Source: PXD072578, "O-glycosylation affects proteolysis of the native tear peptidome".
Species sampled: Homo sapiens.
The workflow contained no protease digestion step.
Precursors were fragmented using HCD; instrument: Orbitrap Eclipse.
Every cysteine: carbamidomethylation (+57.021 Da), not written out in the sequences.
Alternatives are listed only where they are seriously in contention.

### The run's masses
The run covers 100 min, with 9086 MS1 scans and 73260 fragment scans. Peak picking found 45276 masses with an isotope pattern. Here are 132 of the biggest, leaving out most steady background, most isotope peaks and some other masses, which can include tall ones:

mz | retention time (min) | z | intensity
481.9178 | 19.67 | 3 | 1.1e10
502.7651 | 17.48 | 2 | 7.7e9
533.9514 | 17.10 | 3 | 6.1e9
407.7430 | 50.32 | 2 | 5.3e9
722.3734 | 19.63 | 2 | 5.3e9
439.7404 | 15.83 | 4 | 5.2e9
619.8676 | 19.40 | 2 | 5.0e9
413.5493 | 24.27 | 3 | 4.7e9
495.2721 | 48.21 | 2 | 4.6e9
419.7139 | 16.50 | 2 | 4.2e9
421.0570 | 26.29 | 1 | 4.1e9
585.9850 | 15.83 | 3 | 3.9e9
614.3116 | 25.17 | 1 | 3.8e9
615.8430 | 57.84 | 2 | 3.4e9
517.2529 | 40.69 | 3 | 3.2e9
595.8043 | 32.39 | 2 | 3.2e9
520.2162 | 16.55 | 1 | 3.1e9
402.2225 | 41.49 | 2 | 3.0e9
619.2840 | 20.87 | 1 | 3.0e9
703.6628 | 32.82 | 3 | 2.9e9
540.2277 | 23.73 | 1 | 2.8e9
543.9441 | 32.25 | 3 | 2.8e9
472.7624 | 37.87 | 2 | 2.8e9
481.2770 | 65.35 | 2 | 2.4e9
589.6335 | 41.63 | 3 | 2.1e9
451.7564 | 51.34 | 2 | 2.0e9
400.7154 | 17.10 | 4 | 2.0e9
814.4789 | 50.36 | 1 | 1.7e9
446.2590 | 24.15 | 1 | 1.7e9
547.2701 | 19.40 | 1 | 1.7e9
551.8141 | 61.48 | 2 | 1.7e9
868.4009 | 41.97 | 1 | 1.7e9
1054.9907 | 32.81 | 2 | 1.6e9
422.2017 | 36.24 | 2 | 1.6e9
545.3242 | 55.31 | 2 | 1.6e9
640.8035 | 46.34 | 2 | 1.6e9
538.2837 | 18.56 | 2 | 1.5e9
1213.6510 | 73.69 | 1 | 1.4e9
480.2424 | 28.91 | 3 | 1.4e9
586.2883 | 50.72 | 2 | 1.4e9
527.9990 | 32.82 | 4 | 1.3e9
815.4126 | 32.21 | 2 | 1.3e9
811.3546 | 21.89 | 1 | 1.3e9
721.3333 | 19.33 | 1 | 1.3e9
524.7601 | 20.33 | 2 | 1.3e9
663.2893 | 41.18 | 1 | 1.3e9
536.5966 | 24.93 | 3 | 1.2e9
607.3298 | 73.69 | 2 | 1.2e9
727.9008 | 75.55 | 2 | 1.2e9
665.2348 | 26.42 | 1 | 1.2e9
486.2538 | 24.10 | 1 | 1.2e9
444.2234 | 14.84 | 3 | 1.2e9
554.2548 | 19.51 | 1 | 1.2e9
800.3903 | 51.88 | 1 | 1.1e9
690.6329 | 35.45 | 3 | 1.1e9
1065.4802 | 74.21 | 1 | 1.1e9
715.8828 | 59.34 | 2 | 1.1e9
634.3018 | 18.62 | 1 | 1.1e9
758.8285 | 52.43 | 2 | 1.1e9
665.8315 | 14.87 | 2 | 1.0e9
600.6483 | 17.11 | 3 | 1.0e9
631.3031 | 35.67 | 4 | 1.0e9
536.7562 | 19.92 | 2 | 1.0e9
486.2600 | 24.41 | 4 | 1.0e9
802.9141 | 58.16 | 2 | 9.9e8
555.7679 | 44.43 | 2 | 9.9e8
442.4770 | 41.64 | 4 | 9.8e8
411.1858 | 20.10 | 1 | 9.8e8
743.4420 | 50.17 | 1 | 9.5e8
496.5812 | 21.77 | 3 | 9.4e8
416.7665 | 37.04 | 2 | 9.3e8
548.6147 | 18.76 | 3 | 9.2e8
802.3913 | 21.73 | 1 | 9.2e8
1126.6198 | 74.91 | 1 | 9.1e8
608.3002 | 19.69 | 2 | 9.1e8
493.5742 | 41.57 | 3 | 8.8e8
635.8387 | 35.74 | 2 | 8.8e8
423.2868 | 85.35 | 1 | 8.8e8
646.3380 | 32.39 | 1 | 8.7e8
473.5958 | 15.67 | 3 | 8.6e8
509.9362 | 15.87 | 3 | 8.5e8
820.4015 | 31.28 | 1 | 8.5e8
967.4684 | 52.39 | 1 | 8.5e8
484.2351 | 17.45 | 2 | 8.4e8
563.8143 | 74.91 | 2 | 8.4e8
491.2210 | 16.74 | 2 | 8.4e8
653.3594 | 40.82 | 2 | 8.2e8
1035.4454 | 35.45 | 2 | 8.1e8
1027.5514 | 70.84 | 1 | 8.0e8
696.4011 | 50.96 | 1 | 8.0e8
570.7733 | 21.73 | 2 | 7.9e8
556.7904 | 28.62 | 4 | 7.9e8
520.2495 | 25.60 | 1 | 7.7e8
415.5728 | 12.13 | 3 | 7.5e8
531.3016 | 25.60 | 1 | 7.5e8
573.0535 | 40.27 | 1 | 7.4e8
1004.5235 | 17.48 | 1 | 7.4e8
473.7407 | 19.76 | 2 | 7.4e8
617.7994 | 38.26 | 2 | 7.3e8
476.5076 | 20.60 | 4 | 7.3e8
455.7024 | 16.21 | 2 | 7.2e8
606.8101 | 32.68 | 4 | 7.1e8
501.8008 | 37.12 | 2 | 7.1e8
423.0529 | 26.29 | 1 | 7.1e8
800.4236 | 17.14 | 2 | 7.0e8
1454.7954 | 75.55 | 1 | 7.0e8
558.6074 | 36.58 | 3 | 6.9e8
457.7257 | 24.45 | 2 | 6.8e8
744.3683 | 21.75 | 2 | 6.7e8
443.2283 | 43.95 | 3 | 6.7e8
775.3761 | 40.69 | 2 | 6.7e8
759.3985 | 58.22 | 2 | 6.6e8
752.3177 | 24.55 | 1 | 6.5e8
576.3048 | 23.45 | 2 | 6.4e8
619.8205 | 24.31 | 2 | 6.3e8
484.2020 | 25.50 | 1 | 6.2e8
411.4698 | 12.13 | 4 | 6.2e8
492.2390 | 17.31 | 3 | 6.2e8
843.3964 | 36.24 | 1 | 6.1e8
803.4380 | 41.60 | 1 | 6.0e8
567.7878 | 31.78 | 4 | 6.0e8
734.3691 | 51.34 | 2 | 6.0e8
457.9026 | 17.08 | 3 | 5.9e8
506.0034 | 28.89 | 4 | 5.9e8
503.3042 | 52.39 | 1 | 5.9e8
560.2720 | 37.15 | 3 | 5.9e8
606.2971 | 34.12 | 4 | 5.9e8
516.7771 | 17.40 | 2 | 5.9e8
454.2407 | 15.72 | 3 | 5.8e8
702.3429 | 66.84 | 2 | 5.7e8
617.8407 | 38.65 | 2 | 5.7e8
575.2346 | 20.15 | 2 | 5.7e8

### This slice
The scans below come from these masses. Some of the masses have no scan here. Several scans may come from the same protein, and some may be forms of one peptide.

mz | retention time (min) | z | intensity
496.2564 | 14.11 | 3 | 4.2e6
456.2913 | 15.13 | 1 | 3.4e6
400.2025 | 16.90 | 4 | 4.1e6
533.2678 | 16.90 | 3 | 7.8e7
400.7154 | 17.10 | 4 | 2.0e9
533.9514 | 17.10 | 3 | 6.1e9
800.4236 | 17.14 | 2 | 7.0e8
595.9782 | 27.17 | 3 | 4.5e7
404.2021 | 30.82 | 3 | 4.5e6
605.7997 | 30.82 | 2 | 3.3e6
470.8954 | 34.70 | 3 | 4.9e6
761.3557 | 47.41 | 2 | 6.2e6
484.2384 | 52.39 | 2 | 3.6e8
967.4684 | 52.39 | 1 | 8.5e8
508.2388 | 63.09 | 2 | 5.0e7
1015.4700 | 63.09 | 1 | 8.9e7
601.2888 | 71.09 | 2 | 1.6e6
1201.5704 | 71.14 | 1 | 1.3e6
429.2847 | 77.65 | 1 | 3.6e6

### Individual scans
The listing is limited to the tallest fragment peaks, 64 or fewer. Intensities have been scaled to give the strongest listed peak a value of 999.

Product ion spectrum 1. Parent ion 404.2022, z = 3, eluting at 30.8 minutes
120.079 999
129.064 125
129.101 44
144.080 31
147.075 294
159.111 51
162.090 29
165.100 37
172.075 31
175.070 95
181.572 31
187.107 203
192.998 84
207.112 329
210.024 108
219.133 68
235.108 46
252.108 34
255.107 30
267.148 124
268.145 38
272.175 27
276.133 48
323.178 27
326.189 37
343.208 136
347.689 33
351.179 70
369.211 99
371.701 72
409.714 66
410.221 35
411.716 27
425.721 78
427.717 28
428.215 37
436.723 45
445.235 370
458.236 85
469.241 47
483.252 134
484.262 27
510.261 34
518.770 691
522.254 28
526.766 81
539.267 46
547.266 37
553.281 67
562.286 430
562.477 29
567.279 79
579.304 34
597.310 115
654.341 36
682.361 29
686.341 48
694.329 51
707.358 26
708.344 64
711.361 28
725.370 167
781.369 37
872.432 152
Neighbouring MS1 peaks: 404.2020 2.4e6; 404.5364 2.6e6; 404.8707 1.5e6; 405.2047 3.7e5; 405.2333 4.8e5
First choice: SSFFQRDRPA
Confidence in the match: 0.99
Protein: Proline-rich protein 4 (PRR4, Q16378)
Assigned peaks: 187.107 y2, 343.208 y3, 458.236 y4, 371.701 y6(2+), 445.235 y7(2+), 518.770 y8(2+), 562.286 y9(2+), 175.070 b2, 597.310 y5-NH3, 725.370 y6-NH3, 872.432 y7-NH3, 436.723 y7-NH3(2+), 510.261 y8-NH3(2+), 553.281 y9-H2O(2+), 147.075 a2, 207.112 internal-SF-CO, 235.108 internal-SF, 276.133 internal-FQ, 547.266 internal-FQRD, 579.304 internal-FFQR, 120.079 imm F

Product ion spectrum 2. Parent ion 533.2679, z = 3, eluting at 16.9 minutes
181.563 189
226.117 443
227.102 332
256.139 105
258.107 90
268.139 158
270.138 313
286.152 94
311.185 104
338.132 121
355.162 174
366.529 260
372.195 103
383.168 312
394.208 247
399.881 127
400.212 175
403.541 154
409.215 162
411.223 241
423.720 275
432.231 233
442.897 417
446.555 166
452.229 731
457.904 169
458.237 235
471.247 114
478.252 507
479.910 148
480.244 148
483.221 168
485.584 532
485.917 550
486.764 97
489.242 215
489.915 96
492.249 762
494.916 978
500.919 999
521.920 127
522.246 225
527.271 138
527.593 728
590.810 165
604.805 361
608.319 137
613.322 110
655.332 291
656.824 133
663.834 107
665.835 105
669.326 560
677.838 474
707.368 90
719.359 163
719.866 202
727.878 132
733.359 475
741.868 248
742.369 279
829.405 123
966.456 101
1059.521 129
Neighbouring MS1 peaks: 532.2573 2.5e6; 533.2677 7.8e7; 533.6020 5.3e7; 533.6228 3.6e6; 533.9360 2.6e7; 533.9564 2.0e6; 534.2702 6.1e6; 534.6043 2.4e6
First choice: (-17.03)-QRDRPARHPQEQP
Confidence in the match: 0.99
Protein: Proline-rich protein 4 (PRR4, Q16378)
Assigned peaks: 1059.521 y9, 608.319 y10(2+), 665.835 y11(2+), 268.139 b2, 383.168 b3, 270.138 b4(2+), 432.231 b7(2+), 613.322 b10(2+), 677.838 b11(2+), 741.868 b12(2+), 226.117 y2-H2O, 227.102 y2-NH3, 355.162 y3-H2O, 483.221 y4-H2O, 656.824 y11-H2O(2+), 522.246 b4-NH3, 423.720 b7-NH3(2+), 492.249 b8-NH3(2+), 604.805 b10-NH3(2+), 669.326 b11-NH3(2+), 733.359 b12-NH3(2+), 527.271 precursor-H2O(3+), 527.593 precursor-NH3(3+), 742.369 b12(2+) M+1

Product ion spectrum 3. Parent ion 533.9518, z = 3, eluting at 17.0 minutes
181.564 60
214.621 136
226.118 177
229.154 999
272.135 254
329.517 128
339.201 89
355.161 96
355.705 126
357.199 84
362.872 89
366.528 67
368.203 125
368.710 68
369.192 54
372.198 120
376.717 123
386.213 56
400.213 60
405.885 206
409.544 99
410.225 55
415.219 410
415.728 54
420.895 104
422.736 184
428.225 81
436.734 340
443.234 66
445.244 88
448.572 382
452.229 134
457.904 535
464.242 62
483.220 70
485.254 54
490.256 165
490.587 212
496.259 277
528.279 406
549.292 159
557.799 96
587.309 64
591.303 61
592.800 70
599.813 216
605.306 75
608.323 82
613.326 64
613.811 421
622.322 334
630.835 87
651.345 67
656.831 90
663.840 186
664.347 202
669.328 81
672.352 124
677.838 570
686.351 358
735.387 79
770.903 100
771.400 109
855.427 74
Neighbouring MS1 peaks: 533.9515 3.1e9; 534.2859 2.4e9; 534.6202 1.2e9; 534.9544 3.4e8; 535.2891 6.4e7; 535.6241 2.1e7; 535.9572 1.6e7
First choice: RDRPARHPQEQPL
Confidence in the match: 0.99
Protein: Proline-rich protein 4 (PRR4, Q16378)
Assigned peaks: 229.154 y2, 272.135 b2, 214.621 b3(2+), 376.717 b6(2+), 445.244 b7(2+), 557.799 b9(2+), 622.322 b10(2+), 686.351 b11(2+), 339.201 y3-H2O, 410.225 b3-H2O, 368.203 b6-NH3(2+), 436.734 b7-NH3(2+), 485.254 b8-NH3(2+), 549.292 b9-NH3(2+), 613.811 b10-NH3(2+), 677.838 b11-NH3(2+), 528.279 precursor-NH3(3+), 226.118 internal-PQ, 355.161 internal-PQE, 483.220 internal-PQEQ

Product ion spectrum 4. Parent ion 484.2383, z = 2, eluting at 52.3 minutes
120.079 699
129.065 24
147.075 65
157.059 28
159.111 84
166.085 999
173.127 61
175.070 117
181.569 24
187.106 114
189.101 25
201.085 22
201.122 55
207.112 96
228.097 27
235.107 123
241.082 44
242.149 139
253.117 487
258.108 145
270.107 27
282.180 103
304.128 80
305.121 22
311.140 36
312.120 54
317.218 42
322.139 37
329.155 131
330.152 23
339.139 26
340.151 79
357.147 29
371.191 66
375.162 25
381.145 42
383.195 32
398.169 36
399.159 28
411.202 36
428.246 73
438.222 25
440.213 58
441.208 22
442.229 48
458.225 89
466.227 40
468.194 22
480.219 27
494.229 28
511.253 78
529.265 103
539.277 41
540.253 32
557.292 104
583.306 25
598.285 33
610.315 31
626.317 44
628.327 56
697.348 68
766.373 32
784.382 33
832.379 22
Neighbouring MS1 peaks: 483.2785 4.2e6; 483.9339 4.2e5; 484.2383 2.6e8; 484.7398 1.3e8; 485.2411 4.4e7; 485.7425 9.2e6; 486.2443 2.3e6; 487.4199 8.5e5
First choice: VSLQEASSF
Confidence in the match: 0.98
Protein: Proline-rich protein 4 (PRR4, Q16378)
Assigned peaks: 166.085 y1, 253.117 y2, 340.151 y3, 187.106 b2, 428.246 b4, 557.292 b5, 628.327 b6, 235.107 y2-H2O, 322.139 y3-H2O, 282.180 b3-H2O, 539.277 b5-H2O, 610.315 b6-H2O, 697.348 b7-H2O, 784.382 b8-H2O, 159.111 a2, 147.075 internal-SS-CO, 157.059 internal-SS-H2O, 173.127 internal-SL-CO, 175.070 internal-SS, 201.085 internal-EA, 201.122 internal-SL, 242.149 internal-LQ, 258.108 internal-QE, 371.191 internal-LQE, 442.229 internal-LQEA, 458.225 internal-SLQE, 120.079 imm F

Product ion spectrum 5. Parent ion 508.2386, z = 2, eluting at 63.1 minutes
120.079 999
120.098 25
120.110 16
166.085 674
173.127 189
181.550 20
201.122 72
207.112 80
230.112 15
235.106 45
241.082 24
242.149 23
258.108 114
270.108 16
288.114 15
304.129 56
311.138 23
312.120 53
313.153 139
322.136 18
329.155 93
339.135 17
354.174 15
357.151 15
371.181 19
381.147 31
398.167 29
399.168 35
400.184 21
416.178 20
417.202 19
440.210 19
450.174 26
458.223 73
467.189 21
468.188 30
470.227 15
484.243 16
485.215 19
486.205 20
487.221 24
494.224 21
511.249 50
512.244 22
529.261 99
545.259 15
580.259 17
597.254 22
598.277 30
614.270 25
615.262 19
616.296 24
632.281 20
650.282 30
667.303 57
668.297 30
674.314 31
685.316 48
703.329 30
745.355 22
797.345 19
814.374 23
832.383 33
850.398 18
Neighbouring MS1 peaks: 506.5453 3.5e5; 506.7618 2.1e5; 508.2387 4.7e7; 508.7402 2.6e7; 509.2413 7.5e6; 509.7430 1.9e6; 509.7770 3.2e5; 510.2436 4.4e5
First choice: SLQEASSFF
Confidence in the match: 0.99
Protein: Proline-rich protein 4 (PRR4, Q16378)
Assigned peaks: 166.085 y1, 313.153 y2, 400.184 y3, 487.221 y4, 201.122 b2, 458.223 b4, 529.261 b5, 616.296 b6, 703.329 b7, 850.398 b8, 797.345 y7-H2O, 440.210 b4-H2O, 511.249 b5-H2O, 512.244 b5-NH3, 598.277 b6-H2O, 685.316 b7-H2O, 832.383 b8-H2O, 173.127 a2, 207.112 internal-SF-CO, 230.112 internal-QE-CO, 235.106 internal-SF, 242.149 internal-LQ, 258.108 internal-QE, 416.178 internal-QEAS, 120.079 imm F

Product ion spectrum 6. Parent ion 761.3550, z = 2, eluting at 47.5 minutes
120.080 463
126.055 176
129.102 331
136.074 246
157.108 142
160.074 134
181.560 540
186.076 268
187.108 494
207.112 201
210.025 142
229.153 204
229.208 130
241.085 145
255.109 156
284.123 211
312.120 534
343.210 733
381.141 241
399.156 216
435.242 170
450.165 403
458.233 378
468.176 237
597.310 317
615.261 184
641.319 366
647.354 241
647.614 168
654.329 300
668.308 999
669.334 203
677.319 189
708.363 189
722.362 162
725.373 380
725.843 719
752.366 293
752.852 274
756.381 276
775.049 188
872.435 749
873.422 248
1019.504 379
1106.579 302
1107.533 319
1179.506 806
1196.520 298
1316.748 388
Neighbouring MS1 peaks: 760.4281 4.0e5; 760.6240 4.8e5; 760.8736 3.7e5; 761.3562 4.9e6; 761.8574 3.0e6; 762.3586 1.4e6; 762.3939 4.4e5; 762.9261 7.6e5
Against scan 1, this peptide measures about 311.11 Da heavier. Recurring here: scan 1's y2, y3 and y4.
First choice: (-17.03)-QEASSFFQRDRPA
Confidence in the match: 0.98
Protein: Proline-rich protein 4 (PRR4, Q16378)
Assigned peaks: 187.108 y2, 343.210 y3, 458.233 y4, 641.319 y11(2+), 241.085 b2, 312.120 b3, 399.156 b4, 1179.506 b10, 668.308 b11(2+), 597.310 y5-NH3, 725.373 y6-NH3, 872.435 y7-NH3, 1019.504 y8-NH3, 381.141 b4-H2O, 468.176 b5-H2O, 284.123 a3, 752.366 precursor-H2O(2+), 752.852 precursor-NH3(2+), 120.080 imm F

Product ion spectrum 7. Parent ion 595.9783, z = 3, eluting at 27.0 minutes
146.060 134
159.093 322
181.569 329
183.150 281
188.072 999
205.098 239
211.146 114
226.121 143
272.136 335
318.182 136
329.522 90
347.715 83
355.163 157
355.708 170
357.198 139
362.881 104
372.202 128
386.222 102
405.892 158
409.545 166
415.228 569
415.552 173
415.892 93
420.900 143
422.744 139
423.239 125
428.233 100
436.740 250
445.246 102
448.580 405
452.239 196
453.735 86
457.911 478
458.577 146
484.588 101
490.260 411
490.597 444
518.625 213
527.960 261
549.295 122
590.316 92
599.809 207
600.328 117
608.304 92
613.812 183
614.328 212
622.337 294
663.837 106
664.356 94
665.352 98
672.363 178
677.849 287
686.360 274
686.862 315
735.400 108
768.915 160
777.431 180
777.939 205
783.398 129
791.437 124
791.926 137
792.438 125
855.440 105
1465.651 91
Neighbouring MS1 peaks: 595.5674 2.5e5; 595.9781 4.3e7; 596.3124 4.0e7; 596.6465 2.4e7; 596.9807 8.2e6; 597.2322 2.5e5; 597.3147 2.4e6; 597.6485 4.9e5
Against scan 3, the neutral mass is about 186.08 Da heavier. The peaks in common include scan 3's b2, b7(2+) and b11(2+). Shifted by that mass: scan 3's y2 to 415.228 (y3 here).
First choice: RDRPARHPQEQPLW
Confidence in the match: 0.90
Protein: Proline-rich protein 4 (PRR4, Q16378)
Assigned peaks: 205.098 y1, 318.182 y2, 415.228 y3, 272.136 b2, 428.233 b3, 445.246 b7(2+), 686.360 b11(2+), 791.437 b13(2+), 735.400 b6-NH3, 436.740 b7-NH3(2+), 549.295 b9-NH3(2+), 613.812 b10-NH3(2+), 677.849 b11-NH3(2+), 590.316 precursor-NH3(3+), 355.163 internal-PQE, 159.093 imm W, 686.862 b11(2+) M+1

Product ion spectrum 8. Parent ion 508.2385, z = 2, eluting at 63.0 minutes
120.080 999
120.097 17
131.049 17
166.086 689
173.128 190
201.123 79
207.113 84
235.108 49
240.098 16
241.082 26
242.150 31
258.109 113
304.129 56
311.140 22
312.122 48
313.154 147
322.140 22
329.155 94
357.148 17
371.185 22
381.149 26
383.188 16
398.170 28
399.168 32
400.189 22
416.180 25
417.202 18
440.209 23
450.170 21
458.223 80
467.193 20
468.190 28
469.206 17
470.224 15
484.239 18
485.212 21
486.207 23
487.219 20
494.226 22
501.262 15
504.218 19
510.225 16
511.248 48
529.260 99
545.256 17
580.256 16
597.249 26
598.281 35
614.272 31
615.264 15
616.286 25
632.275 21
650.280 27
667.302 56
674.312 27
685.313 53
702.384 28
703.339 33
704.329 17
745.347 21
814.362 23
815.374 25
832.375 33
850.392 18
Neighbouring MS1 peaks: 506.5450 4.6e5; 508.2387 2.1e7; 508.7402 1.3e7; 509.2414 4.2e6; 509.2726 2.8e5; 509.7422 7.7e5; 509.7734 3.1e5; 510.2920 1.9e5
The same precursor as scan 5 and at about the same time. Shared peaks include that scan's b2, b4, b5, b8, y1, y2, y3 and y4.
First choice: SLQEASSFF
Confidence in the match: 0.99
Protein: Proline-rich protein 4 (PRR4, Q16378)
Assigned peaks: 166.086 y1, 313.154 y2, 400.189 y3, 487.219 y4, 201.123 b2, 458.223 b4, 529.260 b5, 850.392 b8, 469.206 y4-H2O, 440.209 b4-H2O, 511.248 b5-H2O, 598.281 b6-H2O, 685.313 b7-H2O, 832.375 b8-H2O, 173.128 a2, 501.262 a5, 207.113 internal-SF-CO, 235.108 internal-SF, 240.098 internal-QE-H2O, 242.150 internal-LQ, 258.109 internal-QE, 304.129 internal-SSF-H2O, 322.140 internal-SSF, 416.180 internal-QEAS, 120.080 imm F

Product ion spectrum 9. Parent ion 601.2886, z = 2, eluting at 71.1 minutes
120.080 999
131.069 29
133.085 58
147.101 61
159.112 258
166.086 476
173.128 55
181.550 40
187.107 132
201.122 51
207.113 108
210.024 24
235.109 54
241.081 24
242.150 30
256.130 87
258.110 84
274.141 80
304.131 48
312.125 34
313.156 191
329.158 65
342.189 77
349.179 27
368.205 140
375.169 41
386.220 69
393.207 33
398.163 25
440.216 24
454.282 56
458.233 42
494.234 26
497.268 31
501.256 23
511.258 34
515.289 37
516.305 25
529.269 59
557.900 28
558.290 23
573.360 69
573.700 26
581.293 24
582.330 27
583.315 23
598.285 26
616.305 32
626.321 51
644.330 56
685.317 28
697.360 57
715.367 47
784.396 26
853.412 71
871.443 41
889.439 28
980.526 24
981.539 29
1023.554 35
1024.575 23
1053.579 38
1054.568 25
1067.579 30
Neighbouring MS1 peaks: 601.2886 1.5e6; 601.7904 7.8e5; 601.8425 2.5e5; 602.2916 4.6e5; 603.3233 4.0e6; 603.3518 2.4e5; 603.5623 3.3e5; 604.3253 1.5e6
Against scan 5, this peptide measures about 186.10 Da heavier. Recurring here: that scan's y1 and y2. Shifted by that mass: scan 5's b4 to 644.330 (b6 here), b5 to 715.367 (b7 here), b7 to 889.439 (b9 here).
First choice: SVSLQEASSFF
Confidence in the match: 0.99
Protein: Proline-rich protein 4 (PRR4, Q16378)
Assigned peaks: 166.086 y1, 313.156 y2, 187.107 b2, 274.141 b3, 515.289 b5, 644.330 b6, 715.367 b7, 889.439 b9, 256.130 b3-H2O, 497.268 b5-H2O, 626.321 b6-H2O, 697.360 b7-H2O, 784.396 b8-H2O, 159.112 a2, 173.128 internal-SL-CO, 201.122 internal-SL, 207.113 internal-SF-CO, 235.109 internal-SF, 242.150 internal-LQ, 258.110 internal-QE, 120.080 imm F

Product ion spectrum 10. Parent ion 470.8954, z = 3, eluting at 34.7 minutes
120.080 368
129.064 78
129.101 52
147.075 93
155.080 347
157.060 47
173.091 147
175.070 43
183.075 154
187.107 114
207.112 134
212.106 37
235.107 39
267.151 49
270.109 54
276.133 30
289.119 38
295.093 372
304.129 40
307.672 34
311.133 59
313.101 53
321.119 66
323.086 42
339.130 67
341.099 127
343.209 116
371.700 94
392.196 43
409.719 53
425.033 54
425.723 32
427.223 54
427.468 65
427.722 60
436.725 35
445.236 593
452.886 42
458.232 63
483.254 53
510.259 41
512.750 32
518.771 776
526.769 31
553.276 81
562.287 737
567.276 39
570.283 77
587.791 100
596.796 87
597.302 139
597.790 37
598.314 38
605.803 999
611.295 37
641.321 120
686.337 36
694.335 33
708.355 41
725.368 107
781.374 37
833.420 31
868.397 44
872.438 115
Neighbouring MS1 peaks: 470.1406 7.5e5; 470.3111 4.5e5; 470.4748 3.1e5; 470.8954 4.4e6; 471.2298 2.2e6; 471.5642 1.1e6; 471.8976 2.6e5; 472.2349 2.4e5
Relative to scan 1, this peptide measures about 200.08 Da heavier. Shared peaks include that scan's y2, y3, y4, y6(2+), y7(2+), y8(2+) and y9(2+).
First choice: EASSFFQRDRPA
Confidence in the match: 0.99
Protein: Proline-rich protein 4 (PRR4, Q16378)
Assigned peaks: 187.107 y2, 343.209 y3, 458.232 y4, 307.672 y5(2+), 371.700 y6(2+), 445.236 y7(2+), 518.771 y8(2+), 562.287 y9(2+), 605.803 y10(2+), 641.321 y11(2+), 725.368 y6-NH3, 872.438 y7-NH3, 436.725 y7-NH3(2+), 510.259 y8-NH3(2+), 553.276 y9-H2O(2+), 596.796 y10-H2O(2+), 183.075 b2-H2O, 270.109 b3-H2O, 173.091 a2, 147.075 internal-SS-CO, 157.060 internal-SS-H2O, 175.070 internal-SS, 207.112 internal-SF-CO, 235.107 internal-SF, 276.133 internal-FQ, 120.080 imm F

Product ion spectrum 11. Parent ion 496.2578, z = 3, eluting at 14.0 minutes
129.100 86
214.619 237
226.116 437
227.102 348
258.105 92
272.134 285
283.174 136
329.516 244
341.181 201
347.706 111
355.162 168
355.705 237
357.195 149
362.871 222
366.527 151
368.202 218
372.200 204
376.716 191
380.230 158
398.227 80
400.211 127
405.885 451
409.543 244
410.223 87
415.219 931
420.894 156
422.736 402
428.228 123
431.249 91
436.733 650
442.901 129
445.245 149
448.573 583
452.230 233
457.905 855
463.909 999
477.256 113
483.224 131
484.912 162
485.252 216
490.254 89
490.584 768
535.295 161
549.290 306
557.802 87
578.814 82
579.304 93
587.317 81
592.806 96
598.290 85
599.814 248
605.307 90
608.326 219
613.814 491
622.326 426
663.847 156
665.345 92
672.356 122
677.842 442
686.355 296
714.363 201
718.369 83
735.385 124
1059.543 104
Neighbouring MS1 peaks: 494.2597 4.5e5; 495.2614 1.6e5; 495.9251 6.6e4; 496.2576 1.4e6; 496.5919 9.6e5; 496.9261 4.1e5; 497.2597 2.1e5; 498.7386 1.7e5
Compared with scan 3, the neutral mass is about 113.08 Da lighter. Recurring here: that scan's b2, b3(2+), b6(2+), b7(2+), b9(2+), b10(2+) and b11(2+).
First choice: RDRPARHPQEQP
Confidence in the match: 0.99
Protein: Proline-rich protein 4 (PRR4, Q16378)
Assigned peaks: 598.290 y5, 1059.543 y9, 608.326 y10(2+), 405.885 y10(3+), 272.134 b2, 214.619 b3(2+), 376.716 b6(2+), 445.245 b7(2+), 557.802 b9(2+), 622.326 b10(2+), 686.355 b11(2+), 227.102 y2-NH3, 355.162 y3-H2O, 483.224 y4-H2O, 599.814 y10-NH3(2+), 410.223 b3-H2O, 579.304 b5-NH3, 368.202 b6-NH3(2+), 436.733 b7-NH3(2+), 485.252 b8-NH3(2+), 549.290 b9-NH3(2+), 613.814 b10-NH3(2+), 677.842 b11-NH3(2+), 490.254 precursor-H2O(3+), 490.584 precursor-NH3(3+)

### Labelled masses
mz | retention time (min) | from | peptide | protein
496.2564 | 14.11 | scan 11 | RDRPARHPQEQP | PRR4
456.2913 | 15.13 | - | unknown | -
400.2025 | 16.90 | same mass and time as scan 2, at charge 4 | (-17.03)-QRDRPARHPQEQP | PRR4
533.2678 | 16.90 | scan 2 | (-17.03)-QRDRPARHPQEQP | PRR4
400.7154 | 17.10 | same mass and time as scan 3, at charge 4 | RDRPARHPQEQPL | PRR4
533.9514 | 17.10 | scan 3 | RDRPARHPQEQPL | PRR4
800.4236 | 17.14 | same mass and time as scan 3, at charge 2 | RDRPARHPQEQPL | PRR4
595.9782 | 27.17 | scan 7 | RDRPARHPQEQPLW | PRR4
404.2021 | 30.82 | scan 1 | SSFFQRDRPA | PRR4
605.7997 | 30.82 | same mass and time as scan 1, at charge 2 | SSFFQRDRPA | PRR4
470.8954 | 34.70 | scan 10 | EASSFFQRDRPA | PRR4
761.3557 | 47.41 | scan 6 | (-17.03)-QEASSFFQRDRPA | PRR4
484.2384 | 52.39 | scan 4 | VSLQEASSF | PRR4
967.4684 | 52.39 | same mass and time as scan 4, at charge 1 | VSLQEASSF | PRR4
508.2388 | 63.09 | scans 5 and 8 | SLQEASSFF | PRR4
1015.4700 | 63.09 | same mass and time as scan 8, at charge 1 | SLQEASSFF | PRR4
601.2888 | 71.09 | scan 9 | SVSLQEASSFF | PRR4
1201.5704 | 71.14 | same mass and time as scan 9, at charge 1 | SVSLQEASSFF | PRR4
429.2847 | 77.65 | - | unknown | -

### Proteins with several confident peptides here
- Scans 1, 2, 3, 4, 5, 6, 7, 8, 9, 10 and 11: 10 peptides of Proline-rich protein 4 (PRR4, Q16378). These scans cover residues 109-134 of its 134 residues.